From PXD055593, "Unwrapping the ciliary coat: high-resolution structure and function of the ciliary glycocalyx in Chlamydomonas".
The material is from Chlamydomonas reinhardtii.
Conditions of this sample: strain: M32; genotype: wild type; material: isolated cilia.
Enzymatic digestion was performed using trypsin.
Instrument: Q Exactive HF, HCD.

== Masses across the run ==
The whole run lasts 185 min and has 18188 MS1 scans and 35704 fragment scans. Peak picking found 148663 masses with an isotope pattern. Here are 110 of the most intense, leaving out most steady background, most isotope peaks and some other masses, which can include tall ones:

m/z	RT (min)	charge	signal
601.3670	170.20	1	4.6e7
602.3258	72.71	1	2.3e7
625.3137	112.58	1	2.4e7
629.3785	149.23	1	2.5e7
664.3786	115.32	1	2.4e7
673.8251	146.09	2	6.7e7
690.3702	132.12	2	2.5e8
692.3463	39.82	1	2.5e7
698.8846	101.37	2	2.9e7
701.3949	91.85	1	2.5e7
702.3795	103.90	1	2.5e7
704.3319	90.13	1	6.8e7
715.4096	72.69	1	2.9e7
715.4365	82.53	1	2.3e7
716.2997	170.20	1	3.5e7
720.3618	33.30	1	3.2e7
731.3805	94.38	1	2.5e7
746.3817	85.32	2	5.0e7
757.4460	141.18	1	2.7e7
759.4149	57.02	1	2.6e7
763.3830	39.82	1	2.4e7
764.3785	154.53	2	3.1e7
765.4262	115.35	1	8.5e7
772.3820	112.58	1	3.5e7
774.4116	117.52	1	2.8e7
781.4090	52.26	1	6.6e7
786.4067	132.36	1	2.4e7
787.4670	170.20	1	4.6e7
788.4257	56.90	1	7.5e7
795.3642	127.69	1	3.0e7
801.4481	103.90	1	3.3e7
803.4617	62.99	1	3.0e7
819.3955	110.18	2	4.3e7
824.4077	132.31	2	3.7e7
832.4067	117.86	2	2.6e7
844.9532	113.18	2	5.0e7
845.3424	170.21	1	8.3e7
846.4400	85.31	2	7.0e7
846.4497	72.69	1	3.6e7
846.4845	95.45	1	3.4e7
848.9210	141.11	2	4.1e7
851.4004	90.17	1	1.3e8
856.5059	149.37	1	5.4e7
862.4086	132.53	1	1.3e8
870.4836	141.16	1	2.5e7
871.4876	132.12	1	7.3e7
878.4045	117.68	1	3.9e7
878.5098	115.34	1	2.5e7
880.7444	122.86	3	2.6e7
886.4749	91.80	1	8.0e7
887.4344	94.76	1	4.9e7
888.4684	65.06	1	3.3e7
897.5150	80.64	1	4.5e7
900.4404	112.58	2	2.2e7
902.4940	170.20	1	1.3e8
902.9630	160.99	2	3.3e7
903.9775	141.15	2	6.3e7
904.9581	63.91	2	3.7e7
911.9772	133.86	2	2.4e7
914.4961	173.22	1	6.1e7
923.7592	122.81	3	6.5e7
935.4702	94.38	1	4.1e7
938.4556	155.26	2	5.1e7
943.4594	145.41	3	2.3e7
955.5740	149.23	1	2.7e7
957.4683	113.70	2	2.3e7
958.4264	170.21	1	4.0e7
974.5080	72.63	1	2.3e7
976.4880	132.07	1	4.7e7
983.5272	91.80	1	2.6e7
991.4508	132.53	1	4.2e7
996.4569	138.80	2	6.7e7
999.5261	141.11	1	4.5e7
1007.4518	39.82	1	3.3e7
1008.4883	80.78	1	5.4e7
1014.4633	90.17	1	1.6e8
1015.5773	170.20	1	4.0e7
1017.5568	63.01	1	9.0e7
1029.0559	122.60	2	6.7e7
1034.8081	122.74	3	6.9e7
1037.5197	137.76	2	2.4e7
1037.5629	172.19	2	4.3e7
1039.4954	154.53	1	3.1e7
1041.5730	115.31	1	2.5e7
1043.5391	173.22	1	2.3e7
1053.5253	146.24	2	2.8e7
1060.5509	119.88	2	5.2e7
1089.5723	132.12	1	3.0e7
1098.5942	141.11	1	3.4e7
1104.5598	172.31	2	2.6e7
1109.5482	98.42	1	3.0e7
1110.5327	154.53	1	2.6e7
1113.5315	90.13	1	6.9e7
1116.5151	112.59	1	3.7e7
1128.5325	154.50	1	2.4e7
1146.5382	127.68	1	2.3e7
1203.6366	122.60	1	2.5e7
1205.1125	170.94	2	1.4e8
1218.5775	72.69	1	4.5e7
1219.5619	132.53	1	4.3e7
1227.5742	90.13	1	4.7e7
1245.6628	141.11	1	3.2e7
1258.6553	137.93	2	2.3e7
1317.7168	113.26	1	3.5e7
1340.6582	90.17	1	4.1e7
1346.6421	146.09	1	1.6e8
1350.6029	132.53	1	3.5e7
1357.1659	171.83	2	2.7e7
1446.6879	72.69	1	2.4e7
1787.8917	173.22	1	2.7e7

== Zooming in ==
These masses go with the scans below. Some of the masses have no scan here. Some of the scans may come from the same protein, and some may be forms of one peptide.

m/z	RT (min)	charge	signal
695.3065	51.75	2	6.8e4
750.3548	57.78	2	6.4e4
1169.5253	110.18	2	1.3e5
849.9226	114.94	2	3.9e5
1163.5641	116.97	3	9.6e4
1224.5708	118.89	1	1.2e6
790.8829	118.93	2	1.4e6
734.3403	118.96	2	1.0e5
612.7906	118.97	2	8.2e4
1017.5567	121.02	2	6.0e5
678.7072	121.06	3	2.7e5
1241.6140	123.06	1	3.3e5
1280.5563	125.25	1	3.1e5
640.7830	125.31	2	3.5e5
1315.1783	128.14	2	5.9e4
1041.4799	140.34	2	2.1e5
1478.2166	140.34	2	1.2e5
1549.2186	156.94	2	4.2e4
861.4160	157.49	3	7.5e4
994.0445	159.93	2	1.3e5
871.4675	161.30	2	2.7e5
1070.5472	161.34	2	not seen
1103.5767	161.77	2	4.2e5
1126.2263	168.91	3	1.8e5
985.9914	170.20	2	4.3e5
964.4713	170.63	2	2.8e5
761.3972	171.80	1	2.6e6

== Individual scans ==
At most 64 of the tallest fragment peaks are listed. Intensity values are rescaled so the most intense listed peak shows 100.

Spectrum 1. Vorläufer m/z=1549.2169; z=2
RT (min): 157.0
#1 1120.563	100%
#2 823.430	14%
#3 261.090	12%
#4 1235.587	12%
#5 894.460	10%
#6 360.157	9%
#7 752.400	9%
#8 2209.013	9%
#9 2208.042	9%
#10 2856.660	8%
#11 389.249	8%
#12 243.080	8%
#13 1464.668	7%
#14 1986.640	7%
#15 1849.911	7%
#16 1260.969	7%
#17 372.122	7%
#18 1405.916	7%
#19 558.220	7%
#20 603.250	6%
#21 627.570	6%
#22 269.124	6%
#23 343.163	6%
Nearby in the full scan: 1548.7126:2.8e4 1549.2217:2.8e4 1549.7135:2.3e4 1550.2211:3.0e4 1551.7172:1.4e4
Shortlist:
1. EMEAAAAAGSPFDATIVNDDPEAAYAELTR isolated at M+1 90%
Source protein: adenylate kinase (CHLRE_12g519950v5, A0A2K3D425)
Annotated peaks:
y10+	1120.563
y7+	823.430
b2+	261.090
y11+	1235.587
y8+	894.460
internal-PFD	360.157
y6+	752.400
y20+	2208.042
y3+	389.249
b2-H2O+	243.080
y13+	1464.668
b3-H2O+	372.122
b6+	603.250
internal-EAAA	343.163

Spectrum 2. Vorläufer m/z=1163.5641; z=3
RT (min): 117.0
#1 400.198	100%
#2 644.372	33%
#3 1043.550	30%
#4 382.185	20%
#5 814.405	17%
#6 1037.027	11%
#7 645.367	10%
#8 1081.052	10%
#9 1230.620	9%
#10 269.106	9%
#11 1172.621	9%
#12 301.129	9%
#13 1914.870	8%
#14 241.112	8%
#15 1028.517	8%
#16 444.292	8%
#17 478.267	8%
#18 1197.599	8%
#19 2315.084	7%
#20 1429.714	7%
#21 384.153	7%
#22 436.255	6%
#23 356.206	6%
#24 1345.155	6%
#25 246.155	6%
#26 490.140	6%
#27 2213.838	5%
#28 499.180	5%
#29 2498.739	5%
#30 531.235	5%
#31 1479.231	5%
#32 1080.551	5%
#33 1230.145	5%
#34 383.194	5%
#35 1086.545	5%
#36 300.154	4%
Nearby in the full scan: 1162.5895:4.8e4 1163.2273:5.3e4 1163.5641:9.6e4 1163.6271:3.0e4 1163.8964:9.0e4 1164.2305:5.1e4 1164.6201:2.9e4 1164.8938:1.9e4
Shortlist:
1. VYHMPGDNDDALSPPIQPERPDGNLDAEVVAR isolated at M+1 75%
2. VYHMPGDN[Deamidated]DDALSPPIQPERPDGNLDAEVVAR 15%
Source protein: adenylate kinase (CHLRE_12g519950v5, A0A2K3D425)
Annotated peaks, assuming the first:
b3+	400.198
y6+	644.372
y10+	1043.550
b3-H2O+	382.185
y19++	1037.027
y20++ M+1	1081.052
internal-HM	269.106
y22++	1172.621
internal-YH	301.129
internal-HM-CO	241.112
y19-NH3++	1028.517
y4+	444.292
internal-PGDN	384.153
internal-PPIQ	436.255
y2+	246.155
internal-PGDND	499.180
b4+	531.235
y28++	1479.231
y20++	1080.551
y23++	1230.145
internal-DAL	300.154

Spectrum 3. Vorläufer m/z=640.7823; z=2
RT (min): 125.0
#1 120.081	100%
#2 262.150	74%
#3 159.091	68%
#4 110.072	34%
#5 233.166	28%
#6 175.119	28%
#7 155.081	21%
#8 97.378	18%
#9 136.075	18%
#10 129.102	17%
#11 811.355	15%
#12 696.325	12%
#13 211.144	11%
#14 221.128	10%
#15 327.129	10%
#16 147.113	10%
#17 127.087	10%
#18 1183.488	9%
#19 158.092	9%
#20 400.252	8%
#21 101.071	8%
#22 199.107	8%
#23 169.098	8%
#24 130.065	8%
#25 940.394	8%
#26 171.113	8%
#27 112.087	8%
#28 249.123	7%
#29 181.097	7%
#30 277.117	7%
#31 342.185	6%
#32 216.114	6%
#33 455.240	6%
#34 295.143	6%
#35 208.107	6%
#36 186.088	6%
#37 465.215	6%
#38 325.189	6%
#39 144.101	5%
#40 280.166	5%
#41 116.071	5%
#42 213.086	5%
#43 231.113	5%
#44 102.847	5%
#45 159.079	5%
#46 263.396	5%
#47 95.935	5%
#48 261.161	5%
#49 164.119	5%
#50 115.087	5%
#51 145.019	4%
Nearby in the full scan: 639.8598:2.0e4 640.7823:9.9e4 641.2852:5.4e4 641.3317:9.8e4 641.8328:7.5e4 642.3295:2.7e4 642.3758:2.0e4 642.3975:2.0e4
Shortlist:
1. PGWEDYVGDSR 99%
Source protein: GH16 domain-containing protein (CHLRE_12g509200v5, A0A2K3D2P5)
Annotated peaks:
y2+	262.150
imm W	159.091
y1+	175.119
b2+	155.081
imm Y	136.075
y7+	811.355
y6+	696.325
a2+	127.087
y10+	1183.488
y1-NH3+	158.092
y8+	940.394
imm R-NH3	112.087

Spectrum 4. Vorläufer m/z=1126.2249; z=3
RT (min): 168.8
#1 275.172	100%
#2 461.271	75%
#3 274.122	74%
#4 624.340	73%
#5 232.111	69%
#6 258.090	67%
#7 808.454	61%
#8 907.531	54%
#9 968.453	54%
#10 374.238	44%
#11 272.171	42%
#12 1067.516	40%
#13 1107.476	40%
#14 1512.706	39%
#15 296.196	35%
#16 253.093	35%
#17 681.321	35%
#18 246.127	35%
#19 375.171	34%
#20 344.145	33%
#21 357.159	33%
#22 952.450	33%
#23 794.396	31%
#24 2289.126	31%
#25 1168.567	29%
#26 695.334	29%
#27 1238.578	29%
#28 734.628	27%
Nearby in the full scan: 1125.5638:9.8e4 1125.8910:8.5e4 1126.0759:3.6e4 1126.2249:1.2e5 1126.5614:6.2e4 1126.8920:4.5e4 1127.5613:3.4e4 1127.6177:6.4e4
Shortlist:
1. IC[Carbamidomethyl]LTLDHDVTLDDIC[Carbamidomethyl]VGNGPC[Carbamidomethyl]VVALYSVGAK isolated at M+2 50%
2. IC[Carbamidomethyl]LTLDHDVTLDDIC[Carbamidomethyl]VGN[Deamidated]GPC[Carbamidomethyl]VVALYSVGAK isolated at M+1 35%
Source protein: Pherophorin domain-containing protein (CHLRE_09g396100v5, A0A2K3DD77)
Annotated peaks, assuming the first:
y3+	275.172
y5+	461.271
b2+	274.122
y6+	624.340
internal-PC[Carbamidomethyl]	258.090
y8+	808.454
y9+	907.531
b8+	968.453
y4+	374.238
b9+	1067.516
internal-DH	253.093
a2+	246.127
internal-C[Carbamidomethyl]LT	375.171
internal-LDD	344.145
internal-PC[Carbamidomethyl]V	357.159
b10+	1168.567

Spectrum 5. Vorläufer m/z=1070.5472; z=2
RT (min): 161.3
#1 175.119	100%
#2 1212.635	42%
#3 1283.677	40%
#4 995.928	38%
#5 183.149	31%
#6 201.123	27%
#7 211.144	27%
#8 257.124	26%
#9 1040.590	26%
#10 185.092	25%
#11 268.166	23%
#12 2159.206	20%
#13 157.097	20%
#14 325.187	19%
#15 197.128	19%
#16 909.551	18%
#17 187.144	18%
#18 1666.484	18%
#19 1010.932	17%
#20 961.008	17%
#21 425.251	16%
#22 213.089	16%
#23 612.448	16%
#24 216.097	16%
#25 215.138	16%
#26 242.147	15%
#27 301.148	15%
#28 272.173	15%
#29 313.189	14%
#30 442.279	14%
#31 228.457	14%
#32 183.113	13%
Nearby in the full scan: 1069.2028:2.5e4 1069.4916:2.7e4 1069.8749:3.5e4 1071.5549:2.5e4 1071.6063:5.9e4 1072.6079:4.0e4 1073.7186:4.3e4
Shortlist:
1. GAAGVLEC[Carbamidomethyl]VAGDMPAIVSPAVR 90%
Source protein: Enoyl reductase (ER) domain-containing protein (CHLRE_11g476550v5, A8J6Y3)
Annotated peaks:
y1+	175.119
y12+	1212.635
y13+	1283.677
b4+	257.124
y10+	1040.590
internal-PAV	268.166
y9+	909.551
y4-NH3+	425.251
y4+	442.279

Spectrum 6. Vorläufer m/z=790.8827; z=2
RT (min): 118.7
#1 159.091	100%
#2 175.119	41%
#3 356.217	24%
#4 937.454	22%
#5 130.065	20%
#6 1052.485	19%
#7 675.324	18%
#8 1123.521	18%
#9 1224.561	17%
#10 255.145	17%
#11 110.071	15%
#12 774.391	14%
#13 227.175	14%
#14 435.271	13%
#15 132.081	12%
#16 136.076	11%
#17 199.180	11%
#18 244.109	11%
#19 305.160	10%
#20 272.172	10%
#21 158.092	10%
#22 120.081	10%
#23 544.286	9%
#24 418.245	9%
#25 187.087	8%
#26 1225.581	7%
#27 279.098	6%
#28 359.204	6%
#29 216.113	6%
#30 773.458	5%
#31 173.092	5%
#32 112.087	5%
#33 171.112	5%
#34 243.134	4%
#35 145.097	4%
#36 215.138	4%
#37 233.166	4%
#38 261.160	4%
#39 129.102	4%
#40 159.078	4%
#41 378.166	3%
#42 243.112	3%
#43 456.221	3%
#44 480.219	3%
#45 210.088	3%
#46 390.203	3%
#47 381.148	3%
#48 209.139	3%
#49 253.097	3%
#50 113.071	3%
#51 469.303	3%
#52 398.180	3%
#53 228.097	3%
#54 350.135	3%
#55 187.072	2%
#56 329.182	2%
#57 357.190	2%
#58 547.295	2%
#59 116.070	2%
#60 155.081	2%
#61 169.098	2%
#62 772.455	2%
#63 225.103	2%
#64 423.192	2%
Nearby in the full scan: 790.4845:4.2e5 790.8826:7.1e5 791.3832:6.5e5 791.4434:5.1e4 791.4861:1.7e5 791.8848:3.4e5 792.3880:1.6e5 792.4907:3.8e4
Shortlist:
1. LGWTADYVMANSPR 99%
Source protein: Pherophorin domain-containing protein (CHLRE_09g396100v5, A0A2K3DD77)
Annotated peaks:
imm W	159.091
y1+	175.119
y8+	937.454
y9+	1052.485
y6+	675.324
y10+	1123.521
y11+	1224.561
y2-NH3+	255.145
y7+	774.391
imm Y	136.076
internal-GW	244.109
y2+	272.172
y1-NH3+	158.092
y5+	544.286
internal-DY	279.098
y3+	359.204
internal-GW-CO	216.113
internal-TA	173.092
imm R-NH3	112.087
b2+	171.112
internal-TA-CO	145.097
internal-DYV	378.166
y4-NH3+	456.221
internal-ADY	350.135
internal-AD	187.072
b3+	357.190
internal-TA-H2O	155.081

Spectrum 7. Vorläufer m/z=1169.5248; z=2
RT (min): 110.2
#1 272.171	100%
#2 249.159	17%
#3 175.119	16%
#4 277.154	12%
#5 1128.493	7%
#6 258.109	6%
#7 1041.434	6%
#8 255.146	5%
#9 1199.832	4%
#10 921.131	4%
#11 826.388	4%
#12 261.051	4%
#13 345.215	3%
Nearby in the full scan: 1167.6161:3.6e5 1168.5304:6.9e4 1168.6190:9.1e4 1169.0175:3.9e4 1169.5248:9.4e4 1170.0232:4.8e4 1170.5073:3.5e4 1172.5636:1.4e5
Shortlist:
1. YLVSC[Carbamidomethyl]TLDAADC[Carbamidomethyl]PAGMQPDPR isolated at M+1 60%
Source protein: adenylate kinase (CHLRE_12g519950v5, A0A2K3D425), if the peptide is right
Annotated peaks:
y2+	272.171
a2+	249.159
y1+	175.119
b2+	277.154
y10+	1128.493
internal-DAA	258.109
y2-NH3+	255.146

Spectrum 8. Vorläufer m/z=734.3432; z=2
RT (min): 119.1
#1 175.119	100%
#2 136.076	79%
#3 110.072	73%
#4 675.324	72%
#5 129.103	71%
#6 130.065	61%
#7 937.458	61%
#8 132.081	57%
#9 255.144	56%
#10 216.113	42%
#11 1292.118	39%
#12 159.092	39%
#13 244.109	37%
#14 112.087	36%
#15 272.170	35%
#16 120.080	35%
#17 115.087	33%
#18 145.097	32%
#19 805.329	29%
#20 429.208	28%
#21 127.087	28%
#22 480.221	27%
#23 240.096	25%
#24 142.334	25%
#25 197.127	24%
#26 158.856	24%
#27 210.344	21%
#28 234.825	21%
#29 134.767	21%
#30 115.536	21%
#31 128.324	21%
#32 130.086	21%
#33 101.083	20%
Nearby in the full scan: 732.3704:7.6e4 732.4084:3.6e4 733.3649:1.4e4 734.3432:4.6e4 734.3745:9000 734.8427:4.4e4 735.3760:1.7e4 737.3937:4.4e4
Compared with scan 6, this peptide measures about 113.08 Da lighter. The two peak together, so the shorter may have broken off the longer in the ion source. Recurring here: scan 6's y1+, y2+, y6+ and y8+. Shifted by that mass: that scan's b3+ to 244.109 (b2+ here).
Shortlist:
1. GWTADYVMANSPR 70%
Source protein: Pherophorin domain-containing protein (CHLRE_09g396100v5, A0A2K3DD77), if the peptide is right
Annotated peaks:
y1+	175.119
imm Y	136.076
y6+	675.324
y8+	937.458
y2-NH3+	255.144
a2+	216.113
imm W	159.092
b2+	244.109
imm R-NH3	112.087
y2+	272.170

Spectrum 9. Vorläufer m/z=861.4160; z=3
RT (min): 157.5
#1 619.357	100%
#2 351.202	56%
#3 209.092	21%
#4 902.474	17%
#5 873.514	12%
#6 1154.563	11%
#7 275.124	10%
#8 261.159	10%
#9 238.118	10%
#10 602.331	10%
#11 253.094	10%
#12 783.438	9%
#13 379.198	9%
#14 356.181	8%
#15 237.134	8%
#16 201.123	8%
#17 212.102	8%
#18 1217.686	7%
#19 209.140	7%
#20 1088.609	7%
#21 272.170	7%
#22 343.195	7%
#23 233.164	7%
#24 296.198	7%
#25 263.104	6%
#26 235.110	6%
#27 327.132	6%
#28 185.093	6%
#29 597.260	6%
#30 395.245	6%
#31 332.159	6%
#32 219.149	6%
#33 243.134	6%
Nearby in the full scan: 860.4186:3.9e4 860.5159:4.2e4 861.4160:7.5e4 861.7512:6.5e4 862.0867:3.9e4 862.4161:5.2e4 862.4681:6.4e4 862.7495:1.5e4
Shortlist:
1. [Gln->pyro-Glu]-QPGLFDEWVHHVHDAPDPSFIR 60%
Source protein: adenylate kinase (CHLRE_12g519950v5, A0A2K3D425), if the peptide is right
Annotated peaks:
y5+	619.357
a4+	351.202
b2+	209.092
y8+	902.474
y10+	1154.563
internal-HH	275.124
internal-LF	261.159
a3+	238.118
y5-NH3+	602.331
internal-HD	253.094
b4+	379.198
internal-VH	237.134
internal-VH-CO	209.140
internal-LF-CO	233.164
internal-FD	263.104
internal-SF	235.110
internal-PS	185.093
internal-PSF	332.159

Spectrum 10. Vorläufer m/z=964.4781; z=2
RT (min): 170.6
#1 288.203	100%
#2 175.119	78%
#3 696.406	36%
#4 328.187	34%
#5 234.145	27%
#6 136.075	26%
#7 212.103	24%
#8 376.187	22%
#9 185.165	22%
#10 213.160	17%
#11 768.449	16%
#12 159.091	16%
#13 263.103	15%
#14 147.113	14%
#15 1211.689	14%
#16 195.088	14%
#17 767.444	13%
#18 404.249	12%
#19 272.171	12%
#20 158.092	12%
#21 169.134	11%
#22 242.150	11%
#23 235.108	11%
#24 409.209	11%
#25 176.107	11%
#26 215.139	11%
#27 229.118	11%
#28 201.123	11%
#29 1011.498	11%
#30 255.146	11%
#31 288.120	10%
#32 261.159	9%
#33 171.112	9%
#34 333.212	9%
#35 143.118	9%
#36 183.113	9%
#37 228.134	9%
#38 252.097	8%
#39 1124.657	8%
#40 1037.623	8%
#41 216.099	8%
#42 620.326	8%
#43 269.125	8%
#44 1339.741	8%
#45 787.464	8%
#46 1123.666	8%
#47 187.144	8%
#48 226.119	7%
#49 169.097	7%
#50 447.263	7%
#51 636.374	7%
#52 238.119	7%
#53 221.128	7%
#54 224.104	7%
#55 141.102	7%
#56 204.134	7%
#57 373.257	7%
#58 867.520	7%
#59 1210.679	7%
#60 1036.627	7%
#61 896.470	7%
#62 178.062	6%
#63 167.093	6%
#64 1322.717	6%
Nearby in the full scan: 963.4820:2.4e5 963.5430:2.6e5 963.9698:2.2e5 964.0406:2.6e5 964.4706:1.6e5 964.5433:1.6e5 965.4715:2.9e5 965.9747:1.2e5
Shortlist:
1. FTNGPNWVDYLTDAVSK isolated at M+1 55%
2. FTN[Deamidated]GPNWVDYLTDAVSK 30%
Source protein: Uncharacterized protein (CHLRE_16g680300v5, A8J3V5)
Annotated peaks, assuming the first:
y2+	234.145
imm Y	136.075
imm W	159.091
y1+	147.113
y4+	404.249
y9+	1011.498
y3+	333.212
y6+	620.326
a2+	221.128
y8+	896.470

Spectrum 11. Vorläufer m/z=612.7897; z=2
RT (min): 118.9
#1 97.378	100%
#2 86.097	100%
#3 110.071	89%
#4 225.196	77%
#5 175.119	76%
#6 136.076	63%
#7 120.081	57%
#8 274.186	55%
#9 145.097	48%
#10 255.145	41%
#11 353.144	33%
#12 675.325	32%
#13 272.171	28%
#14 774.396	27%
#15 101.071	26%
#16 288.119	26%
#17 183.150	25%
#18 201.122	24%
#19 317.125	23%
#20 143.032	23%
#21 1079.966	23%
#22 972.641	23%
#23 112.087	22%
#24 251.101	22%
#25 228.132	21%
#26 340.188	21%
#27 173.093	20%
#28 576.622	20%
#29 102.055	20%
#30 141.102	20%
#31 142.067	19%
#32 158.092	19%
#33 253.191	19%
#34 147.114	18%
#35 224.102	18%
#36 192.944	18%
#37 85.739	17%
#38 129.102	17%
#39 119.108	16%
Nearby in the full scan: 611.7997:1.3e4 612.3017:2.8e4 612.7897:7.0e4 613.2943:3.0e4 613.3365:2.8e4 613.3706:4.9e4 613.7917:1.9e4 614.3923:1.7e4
Compared with scan 6, the neutral mass is about 356.19 Da lighter. Shared peaks include that scan's y1+, y2+, y6+ and y7+.
Shortlist:
1. TADYVMANSPR 99%
Source protein: Pherophorin domain-containing protein (CHLRE_09g396100v5, A0A2K3DD77)
Annotated peaks:
y1+	175.119
imm Y	136.076
a2+	145.097
y2-NH3+	255.145
y6+	675.325
y2+	272.171
y7+	774.396
b3+	288.119
imm R-NH3	112.087
b2+	173.093
y1-NH3+	158.092

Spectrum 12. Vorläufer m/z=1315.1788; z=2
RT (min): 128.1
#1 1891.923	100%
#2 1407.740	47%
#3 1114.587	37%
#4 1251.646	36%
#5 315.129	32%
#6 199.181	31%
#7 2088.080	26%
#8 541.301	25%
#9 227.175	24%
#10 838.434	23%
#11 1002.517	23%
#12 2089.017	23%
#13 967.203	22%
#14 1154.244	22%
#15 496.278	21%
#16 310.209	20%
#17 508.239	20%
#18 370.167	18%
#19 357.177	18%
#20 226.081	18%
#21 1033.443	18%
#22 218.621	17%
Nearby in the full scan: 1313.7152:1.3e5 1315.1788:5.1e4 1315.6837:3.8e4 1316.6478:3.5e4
Shortlist:
1. LLENAPVPSANDGVHLYGTSFATVR isolated at M+1 90%
Source protein: adenylate kinase (CHLRE_12g519950v5, A0A2K3D425)
Annotated peaks:
y18+	1891.923
y13+	1407.740
y10+	1114.587
y11+	1251.646
internal-ENA	315.129
a2+	199.181
y20+	2088.080
b5+	541.301
b2+	227.175
y8+	838.434
internal-LEN	357.177

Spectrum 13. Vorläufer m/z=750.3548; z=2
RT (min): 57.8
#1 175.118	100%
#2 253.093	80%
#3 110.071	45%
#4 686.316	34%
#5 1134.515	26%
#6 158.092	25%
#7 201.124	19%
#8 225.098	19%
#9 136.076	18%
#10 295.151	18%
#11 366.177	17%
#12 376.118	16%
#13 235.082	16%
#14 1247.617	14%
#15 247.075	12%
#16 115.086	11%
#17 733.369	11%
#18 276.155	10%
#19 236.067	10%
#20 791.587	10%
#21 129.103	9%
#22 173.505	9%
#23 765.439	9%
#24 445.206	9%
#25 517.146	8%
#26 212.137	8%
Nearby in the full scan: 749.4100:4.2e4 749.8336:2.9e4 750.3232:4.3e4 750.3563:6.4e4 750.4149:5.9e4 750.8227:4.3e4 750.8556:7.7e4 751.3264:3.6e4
Shortlist:
1. DHLTETDEEIAAR 90%
Source protein: adenylate kinase (CHLRE_12g519950v5, A0A2K3D425)
Annotated peaks:
y1+	175.118
b2+	253.093
imm H	110.071
y10+	1134.515
y1-NH3+	158.092
a2+	225.098
b3+	366.177
b2-H2O+	235.082
y11+	1247.617

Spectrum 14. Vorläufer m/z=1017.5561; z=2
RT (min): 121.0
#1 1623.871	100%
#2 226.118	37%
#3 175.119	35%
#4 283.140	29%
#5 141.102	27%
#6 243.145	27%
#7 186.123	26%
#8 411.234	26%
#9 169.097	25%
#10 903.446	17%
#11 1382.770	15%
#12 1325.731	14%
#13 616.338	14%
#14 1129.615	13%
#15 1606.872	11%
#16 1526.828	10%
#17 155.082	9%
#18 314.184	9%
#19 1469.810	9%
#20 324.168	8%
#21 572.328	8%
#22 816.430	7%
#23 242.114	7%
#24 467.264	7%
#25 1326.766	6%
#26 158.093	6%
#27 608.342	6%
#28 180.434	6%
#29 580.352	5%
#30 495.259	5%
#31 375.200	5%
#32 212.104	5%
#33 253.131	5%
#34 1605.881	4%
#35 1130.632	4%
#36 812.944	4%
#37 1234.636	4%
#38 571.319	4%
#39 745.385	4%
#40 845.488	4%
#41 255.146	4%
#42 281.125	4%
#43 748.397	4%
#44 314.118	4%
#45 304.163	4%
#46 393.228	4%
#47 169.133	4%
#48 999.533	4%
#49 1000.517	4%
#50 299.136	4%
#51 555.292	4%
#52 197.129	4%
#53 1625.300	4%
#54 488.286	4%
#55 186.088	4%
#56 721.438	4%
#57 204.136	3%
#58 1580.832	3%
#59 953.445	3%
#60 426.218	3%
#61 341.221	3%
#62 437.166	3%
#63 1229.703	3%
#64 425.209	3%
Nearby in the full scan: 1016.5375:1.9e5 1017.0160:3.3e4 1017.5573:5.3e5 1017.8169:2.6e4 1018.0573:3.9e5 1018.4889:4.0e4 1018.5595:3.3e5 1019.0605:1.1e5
Shortlist:
1. PAGGKPGSGPVLLSAEQLAER 99%
Source protein: adenylate kinase (CHLRE_12g519950v5, A0A2K3D425)
Annotated peaks:
y16+	1623.871
b3+	226.118
y1+	175.119
b4+	283.140
a2+	141.102
internal-GGK	243.145
internal-GK	186.123
b5+	411.234
b2+	169.097
y8+	903.446
y13+	1382.770
y12+	1325.731
y5+	616.338
y10+	1129.615
y16-NH3+	1606.872
y15+	1526.828
internal-PG	155.082
internal-AGGK	314.184
y14+	1469.810
y7+	816.430
internal-PGS	242.114
y1-NH3+	158.093
internal-PGSGPV	495.259
y3+	375.200
y16-H2O+	1605.881
y6+	745.385
a4+	255.146
y2+	304.163
b5-H2O+	393.228
internal-PV-CO	169.133
internal-PGSG	299.136
internal-PV	197.129
y4+	488.286
internal-AGG	186.088

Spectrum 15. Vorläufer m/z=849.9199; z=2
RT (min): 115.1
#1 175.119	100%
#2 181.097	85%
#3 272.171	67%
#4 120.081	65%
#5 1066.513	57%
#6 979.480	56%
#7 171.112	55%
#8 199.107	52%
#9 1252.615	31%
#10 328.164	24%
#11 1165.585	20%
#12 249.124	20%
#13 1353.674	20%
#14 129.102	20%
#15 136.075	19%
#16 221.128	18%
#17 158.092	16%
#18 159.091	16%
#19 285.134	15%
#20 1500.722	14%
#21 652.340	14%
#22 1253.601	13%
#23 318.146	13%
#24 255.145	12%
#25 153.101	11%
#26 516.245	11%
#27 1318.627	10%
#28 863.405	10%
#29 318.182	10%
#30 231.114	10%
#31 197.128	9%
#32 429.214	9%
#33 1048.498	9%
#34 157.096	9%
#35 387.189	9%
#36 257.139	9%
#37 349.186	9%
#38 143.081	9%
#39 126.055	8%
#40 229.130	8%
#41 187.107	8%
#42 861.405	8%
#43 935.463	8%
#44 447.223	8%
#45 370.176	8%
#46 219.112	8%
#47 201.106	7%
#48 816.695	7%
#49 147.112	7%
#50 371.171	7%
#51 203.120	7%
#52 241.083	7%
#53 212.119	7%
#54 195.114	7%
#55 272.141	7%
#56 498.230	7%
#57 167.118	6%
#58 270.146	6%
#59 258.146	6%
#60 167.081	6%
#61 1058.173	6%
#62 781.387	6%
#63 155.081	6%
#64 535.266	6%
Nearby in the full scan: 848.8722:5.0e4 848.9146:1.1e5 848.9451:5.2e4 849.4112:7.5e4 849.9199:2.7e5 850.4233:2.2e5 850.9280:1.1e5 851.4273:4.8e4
Shortlist:
1. PTFTSVSPTEFTSAAR 99%
Source protein: adenylate kinase (CHLRE_12g519950v5, A0A2K3D425)
Annotated peaks:
y1+	175.119
b2-H2O+	181.097
imm F	120.081
y10+	1066.513
y9+	979.480
a2+	171.112
b2+	199.107
y12+	1252.615
b3-H2O+	328.164
y11+	1165.585
internal-TF	249.124
y13+	1353.674
internal-TF-CO	221.128
y1-NH3+	158.092
y14+	1500.722
y6+	652.340
b5-H2O+	516.245
a3+	318.182
internal-TF-H2O	231.114
b4-H2O+	429.214
y10-H2O+	1048.498
internal-AA	143.081
y2-NH3+	229.130
internal-SV	187.107
b4+	447.223
y7+	781.387

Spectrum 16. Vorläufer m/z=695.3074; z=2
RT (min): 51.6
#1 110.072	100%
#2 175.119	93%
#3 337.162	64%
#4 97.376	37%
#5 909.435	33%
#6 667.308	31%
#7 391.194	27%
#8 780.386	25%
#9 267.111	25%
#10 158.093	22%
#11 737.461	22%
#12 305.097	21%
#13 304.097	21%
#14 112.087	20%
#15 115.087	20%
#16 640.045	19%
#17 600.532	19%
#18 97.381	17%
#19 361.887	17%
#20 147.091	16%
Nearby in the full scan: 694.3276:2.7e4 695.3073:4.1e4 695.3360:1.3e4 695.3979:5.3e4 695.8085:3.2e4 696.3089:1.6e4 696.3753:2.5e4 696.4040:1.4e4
Shortlist:
1. GGNDHEIFESER 90%
Source protein: Phosphomannomutase (CHLRE_14g626900v5, A0A2K3CYC9)
Annotated peaks:
imm H	110.072
y1+	175.119
y7+	909.435
y5+	667.308
y3+	391.194
y6+	780.386
internal-HE	267.111
y1-NH3+	158.093
imm R-NH3	112.087

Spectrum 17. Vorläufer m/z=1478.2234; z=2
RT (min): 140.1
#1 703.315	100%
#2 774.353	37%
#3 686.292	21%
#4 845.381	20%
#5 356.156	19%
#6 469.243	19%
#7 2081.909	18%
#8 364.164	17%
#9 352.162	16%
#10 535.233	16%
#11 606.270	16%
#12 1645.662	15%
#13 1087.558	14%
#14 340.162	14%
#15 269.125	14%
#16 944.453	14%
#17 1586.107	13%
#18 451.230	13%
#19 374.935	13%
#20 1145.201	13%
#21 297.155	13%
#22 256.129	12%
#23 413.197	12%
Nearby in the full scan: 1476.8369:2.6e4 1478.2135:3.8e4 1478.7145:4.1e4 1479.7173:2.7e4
Shortlist:
1. INSATTTALPGNTVC[Carbamidomethyl]FGFSAVAAPAGNC[Carbamidomethyl]GK isolated at M+1 55%
Source protein: Pherophorin domain-containing protein (CHLRE_09g396100v5, A0A2K3DD77), if the peptide is right
Annotated peaks:
y7+	703.315
y8+	774.353
y7-NH3+	686.292
y9+	845.381
b5-H2O+	469.243
y3+	364.164
internal-FGF	352.162
y5+	535.233
y6+	606.270
internal-PAGN	340.162
internal-PGN	269.125
y10+	944.453
b3-H2O+	297.155

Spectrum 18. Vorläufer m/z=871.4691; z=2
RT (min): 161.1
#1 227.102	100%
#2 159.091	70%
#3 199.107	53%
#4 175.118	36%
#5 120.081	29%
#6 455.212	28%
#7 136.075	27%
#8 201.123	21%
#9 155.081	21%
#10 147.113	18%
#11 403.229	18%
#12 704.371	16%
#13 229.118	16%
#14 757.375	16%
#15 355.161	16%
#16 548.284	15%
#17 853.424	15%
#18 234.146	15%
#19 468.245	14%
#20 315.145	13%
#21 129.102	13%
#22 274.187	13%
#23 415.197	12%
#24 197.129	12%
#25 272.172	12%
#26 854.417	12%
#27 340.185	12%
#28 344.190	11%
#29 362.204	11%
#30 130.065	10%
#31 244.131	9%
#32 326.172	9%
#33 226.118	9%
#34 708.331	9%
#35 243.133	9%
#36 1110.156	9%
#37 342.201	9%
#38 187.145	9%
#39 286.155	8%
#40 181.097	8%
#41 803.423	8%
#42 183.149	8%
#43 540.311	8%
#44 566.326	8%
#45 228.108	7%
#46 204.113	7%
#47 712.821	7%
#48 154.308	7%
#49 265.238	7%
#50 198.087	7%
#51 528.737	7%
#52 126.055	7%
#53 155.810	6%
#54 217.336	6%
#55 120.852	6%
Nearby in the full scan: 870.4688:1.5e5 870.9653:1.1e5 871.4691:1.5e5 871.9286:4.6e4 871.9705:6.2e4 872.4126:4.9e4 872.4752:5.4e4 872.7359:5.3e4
Shortlist:
1. GAPEIDLLEVGVWQSK isolated at M+1 99%
Source protein: GH16 domain-containing protein (CHLRE_12g509200v5, A0A2K3D2P5)
Annotated peaks:
imm W	159.091
internal-PEID	455.212
y1+	147.113
y6+	704.371
b4+	355.161
y4+	548.284
y2+	234.146
b5+	468.245
y1-H2O+	129.102
internal-PEI	340.185
y3-H2O+	344.190
y3+	362.204
b3+	226.118
internal-IDL	342.201

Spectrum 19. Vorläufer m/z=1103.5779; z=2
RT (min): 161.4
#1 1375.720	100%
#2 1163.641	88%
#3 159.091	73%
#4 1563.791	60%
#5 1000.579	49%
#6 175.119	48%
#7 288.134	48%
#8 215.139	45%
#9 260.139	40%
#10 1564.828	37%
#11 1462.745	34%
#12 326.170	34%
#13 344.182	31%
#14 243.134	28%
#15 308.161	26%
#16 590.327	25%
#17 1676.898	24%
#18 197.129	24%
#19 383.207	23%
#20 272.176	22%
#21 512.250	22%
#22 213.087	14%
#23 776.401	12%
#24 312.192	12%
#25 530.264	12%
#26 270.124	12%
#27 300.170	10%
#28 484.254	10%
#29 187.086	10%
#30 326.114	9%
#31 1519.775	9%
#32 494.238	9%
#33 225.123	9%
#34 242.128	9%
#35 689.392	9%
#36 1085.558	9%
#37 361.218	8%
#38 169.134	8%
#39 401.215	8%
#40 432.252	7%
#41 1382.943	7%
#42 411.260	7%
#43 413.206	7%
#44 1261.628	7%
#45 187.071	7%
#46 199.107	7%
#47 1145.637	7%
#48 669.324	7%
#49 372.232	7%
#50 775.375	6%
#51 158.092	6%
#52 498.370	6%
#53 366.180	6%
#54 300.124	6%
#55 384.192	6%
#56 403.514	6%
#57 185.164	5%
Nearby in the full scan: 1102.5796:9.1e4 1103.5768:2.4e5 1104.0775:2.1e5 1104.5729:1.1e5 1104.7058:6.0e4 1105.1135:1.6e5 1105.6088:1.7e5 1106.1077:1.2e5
Shortlist:
1. EITWLTSPDYPTLVSAASVR 99%
Source protein: adenylate kinase (CHLRE_12g519950v5, A0A2K3D425)
Annotated peaks:
y13+	1375.720
y11+	1163.641
imm W	159.091
y15+	1563.791
y10+	1000.579
y1+	175.119
internal-TW	288.134
a2+	215.139
internal-TW-CO	260.139
y14+	1462.745
b3-H2O+	326.170
b3+	344.182
b2+	243.134
y6+	590.327
y16+	1676.898
internal-ITW-H2O	383.207
internal-WL-CO	272.176
b4-H2O+	512.250
internal-PD	213.087
internal-PTL	312.192
b4+	530.264
internal-TW-H2O	270.124
internal-WL	300.170
b2-H2O+	225.123
y7+	689.392
y3+	361.218
internal-ITW	401.215
y4+	432.252
internal-PTLV	411.260
y12-NH3+	1261.628
internal-PT	199.107
y11-H2O+	1145.637
y1-NH3+	158.092

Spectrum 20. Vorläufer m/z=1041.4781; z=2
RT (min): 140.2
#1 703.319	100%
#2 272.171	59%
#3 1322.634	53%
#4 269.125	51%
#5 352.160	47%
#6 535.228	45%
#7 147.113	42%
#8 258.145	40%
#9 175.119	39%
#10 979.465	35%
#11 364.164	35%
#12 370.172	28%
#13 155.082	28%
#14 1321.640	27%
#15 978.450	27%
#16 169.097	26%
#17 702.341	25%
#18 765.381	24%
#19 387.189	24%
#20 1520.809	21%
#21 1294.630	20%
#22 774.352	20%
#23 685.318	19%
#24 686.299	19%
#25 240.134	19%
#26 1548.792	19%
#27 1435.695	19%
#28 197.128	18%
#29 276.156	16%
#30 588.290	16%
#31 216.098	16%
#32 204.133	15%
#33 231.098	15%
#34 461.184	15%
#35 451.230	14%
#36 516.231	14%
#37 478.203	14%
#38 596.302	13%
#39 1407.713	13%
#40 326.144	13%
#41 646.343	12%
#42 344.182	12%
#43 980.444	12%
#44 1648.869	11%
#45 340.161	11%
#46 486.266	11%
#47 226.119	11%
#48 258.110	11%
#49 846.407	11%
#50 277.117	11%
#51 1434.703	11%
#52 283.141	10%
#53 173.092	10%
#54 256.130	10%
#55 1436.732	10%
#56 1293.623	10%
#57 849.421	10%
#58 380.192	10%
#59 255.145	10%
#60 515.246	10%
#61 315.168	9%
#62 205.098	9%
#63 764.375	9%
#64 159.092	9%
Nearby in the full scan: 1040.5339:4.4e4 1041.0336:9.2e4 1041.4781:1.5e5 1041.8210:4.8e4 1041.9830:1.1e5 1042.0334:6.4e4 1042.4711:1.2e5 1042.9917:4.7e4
Shortlist:
1. PGNTVC[Carbamidomethyl]FGFSAVAAPAGNC[Carbamidomethyl]GK 99%
Source protein: Pherophorin domain-containing protein (CHLRE_09g396100v5, A0A2K3DD77)
Annotated peaks:
y7+	703.319
b3+	269.125
b4-H2O+	352.160
y5+	535.228
y1+	147.113
internal-SAV	258.145
y3+	364.164
b4+	370.172
b2+	155.082
y8+	774.352
y7-NH3+	686.299
internal-AAP	240.134
y2+	204.133
y4-NH3+	461.184
b5-H2O+	451.230
y4+	478.203
internal-PAGN	340.161
internal-PAG	226.119
internal-NTV	315.168

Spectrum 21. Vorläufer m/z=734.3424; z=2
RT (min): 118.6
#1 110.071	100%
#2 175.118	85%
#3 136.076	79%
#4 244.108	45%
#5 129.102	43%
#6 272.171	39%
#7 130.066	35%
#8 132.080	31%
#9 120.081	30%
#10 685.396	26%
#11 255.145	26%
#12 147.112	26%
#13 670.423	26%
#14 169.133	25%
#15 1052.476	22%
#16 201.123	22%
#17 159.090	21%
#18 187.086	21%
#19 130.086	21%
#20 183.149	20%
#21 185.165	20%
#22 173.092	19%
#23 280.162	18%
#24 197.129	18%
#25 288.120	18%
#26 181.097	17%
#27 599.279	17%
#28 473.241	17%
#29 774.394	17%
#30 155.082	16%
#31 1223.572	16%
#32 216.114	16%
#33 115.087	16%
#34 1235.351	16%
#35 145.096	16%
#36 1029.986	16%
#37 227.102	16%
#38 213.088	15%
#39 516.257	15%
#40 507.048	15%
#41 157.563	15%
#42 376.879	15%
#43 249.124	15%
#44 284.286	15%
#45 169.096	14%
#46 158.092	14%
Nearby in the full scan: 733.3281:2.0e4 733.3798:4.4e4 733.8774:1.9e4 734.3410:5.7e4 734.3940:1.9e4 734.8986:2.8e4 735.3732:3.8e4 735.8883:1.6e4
Relative to scan 6, the neutral mass is about 113.08 Da lighter. The two peak together, so the shorter may have broken off the longer in the ion source. Recurring here: scan 6's y1+, y2+, y7+ and y9+. Moved by the same mass: that scan's b3+ to 244.108 (b2+ here).
Shortlist:
1. GWTADYVMANSPR 99%
Source protein: Pherophorin domain-containing protein (CHLRE_09g396100v5, A0A2K3DD77)
Annotated peaks:
y1+	175.118
imm Y	136.076
b2+	244.108
y2+	272.171
y2-NH3+	255.145
y9+	1052.476
imm W	159.090
internal-TAD	288.120
y4+	473.241
y7+	774.394
a2+	216.114
y1-NH3+	158.092

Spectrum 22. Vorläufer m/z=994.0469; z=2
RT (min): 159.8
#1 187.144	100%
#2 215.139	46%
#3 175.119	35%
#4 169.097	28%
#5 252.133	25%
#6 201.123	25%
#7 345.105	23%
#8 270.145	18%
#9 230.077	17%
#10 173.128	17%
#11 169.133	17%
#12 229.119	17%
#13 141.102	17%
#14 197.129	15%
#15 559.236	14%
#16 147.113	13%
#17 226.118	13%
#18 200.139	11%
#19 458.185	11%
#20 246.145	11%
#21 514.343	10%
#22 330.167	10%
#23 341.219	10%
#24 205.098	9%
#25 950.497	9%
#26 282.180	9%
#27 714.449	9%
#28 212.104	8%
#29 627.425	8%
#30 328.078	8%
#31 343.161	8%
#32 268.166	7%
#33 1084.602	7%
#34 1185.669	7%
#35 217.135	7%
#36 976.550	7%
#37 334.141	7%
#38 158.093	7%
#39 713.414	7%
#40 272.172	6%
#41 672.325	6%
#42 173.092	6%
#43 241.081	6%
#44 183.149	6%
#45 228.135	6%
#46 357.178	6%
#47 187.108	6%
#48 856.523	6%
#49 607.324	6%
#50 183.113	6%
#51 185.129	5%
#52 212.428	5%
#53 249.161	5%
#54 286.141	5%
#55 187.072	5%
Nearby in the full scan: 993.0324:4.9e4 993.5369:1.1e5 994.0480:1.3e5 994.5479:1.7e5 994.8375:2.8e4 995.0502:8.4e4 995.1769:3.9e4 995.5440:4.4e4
Shortlist: unidentified

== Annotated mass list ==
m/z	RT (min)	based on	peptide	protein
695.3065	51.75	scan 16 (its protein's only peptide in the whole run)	GGNDHEIFESER	Phosphomannomutase (A0A2K3CYC9) (rests on one peptide)
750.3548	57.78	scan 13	DHLTETDEEIAAR	adenylate kinase (A0A2K3D425)
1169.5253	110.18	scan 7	YLVSC[Carbamidomethyl]TLDAADC[Carbamidomethyl]PAGMQPDPR isolated at M+1 (uncertain)	adenylate kinase (A0A2K3D425), if the peptide is right
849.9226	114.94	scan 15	PTFTSVSPTEFTSAAR	adenylate kinase (A0A2K3D425)
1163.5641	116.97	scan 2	VYHMPGDNDDALSPPIQPERPDGNLDAEVVAR isolated at M+1 (uncertain)	adenylate kinase (A0A2K3D425)
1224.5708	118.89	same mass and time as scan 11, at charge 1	TADYVMANSPR	Pherophorin domain-containing protein (A0A2K3DD77)
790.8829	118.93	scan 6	LGWTADYVMANSPR	Pherophorin domain-containing protein (A0A2K3DD77)
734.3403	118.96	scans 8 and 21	GWTADYVMANSPR	Pherophorin domain-containing protein (A0A2K3DD77)
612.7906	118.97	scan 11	TADYVMANSPR	Pherophorin domain-containing protein (A0A2K3DD77)
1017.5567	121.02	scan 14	PAGGKPGSGPVLLSAEQLAER	adenylate kinase (A0A2K3D425)
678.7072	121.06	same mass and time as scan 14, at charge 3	PAGGKPGSGPVLLSAEQLAER	adenylate kinase (A0A2K3D425)
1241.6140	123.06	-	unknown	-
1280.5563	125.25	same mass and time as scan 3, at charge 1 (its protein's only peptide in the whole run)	PGWEDYVGDSR	GH16 domain-containing protein (A0A2K3D2P5) (rests on one peptide)
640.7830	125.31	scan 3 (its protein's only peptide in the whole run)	PGWEDYVGDSR	GH16 domain-containing protein (A0A2K3D2P5) (rests on one peptide)
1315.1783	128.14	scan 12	LLENAPVPSANDGVHLYGTSFATVR isolated at M+1	adenylate kinase (A0A2K3D425)
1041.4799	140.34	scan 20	PGNTVC[Carbamidomethyl]FGFSAVAAPAGNC[Carbamidomethyl]GK	Pherophorin domain-containing protein (A0A2K3DD77)
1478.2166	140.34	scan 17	INSATTTALPGNTVC[Carbamidomethyl]FGFSAVAAPAGNC[Carbamidomethyl]GK isolated at M+1 (uncertain)	Pherophorin domain-containing protein (A0A2K3DD77), if the peptide is right
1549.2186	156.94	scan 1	EMEAAAAAGSPFDATIVNDDPEAAYAELTR isolated at M+1	adenylate kinase (A0A2K3D425)
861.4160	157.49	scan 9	[Gln->pyro-Glu]-QPGLFDEWVHHVHDAPDPSFIR (uncertain)	adenylate kinase (A0A2K3D425), if the peptide is right
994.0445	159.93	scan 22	unknown	-
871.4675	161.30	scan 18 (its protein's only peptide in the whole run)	GAPEIDLLEVGVWQSK isolated at M+1	GH16 domain-containing protein (A0A2K3D2P5) (rests on one peptide)
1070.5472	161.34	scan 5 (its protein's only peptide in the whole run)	GAAGVLEC[Carbamidomethyl]VAGDMPAIVSPAVR	Enoyl reductase (ER) domain-containing protein (A8J6Y3) (rests on one peptide)
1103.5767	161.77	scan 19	EITWLTSPDYPTLVSAASVR	adenylate kinase (A0A2K3D425)
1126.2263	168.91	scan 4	IC[Carbamidomethyl]LTLDHDVTLDDIC[Carbamidomethyl]VGNGPC[Carbamidomethyl]VVALYSVGAK isolated at M+2 (uncertain)	Pherophorin domain-containing protein (A0A2K3DD77)
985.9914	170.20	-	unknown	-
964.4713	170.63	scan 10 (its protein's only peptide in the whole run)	FTNGPNWVDYLTDAVSK isolated at M+1 (uncertain)	Uncharacterized protein (A8J3V5) (rests on one peptide)
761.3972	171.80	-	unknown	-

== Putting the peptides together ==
- Scans 1, 2, 12, 13, 14, 15 and 19: 7 peptides of adenylate kinase (CHLRE_12g519950v5, A0A2K3D425). These scans cover residues 370-394, 622-637, 713-725, 732-761, 1371-1402, 2188-2207 and 2417-2437 of its 2540 residues. Scans 7 and 9 may belong here too.
- Scans 3 and 18: 2 peptides of GH16 domain-containing protein (CHLRE_12g509200v5, A0A2K3D2P5). These scans cover residues 168-183 and 391-401 of its 534 residues.
- Scans 4, 6, 11, 20 and 21: 5 peptides of Pherophorin domain-containing protein (CHLRE_09g396100v5, A0A2K3DD77). These scans cover residues 49-69 and 121-165 of its 175 residues. Scans 8 and 17 may belong here too.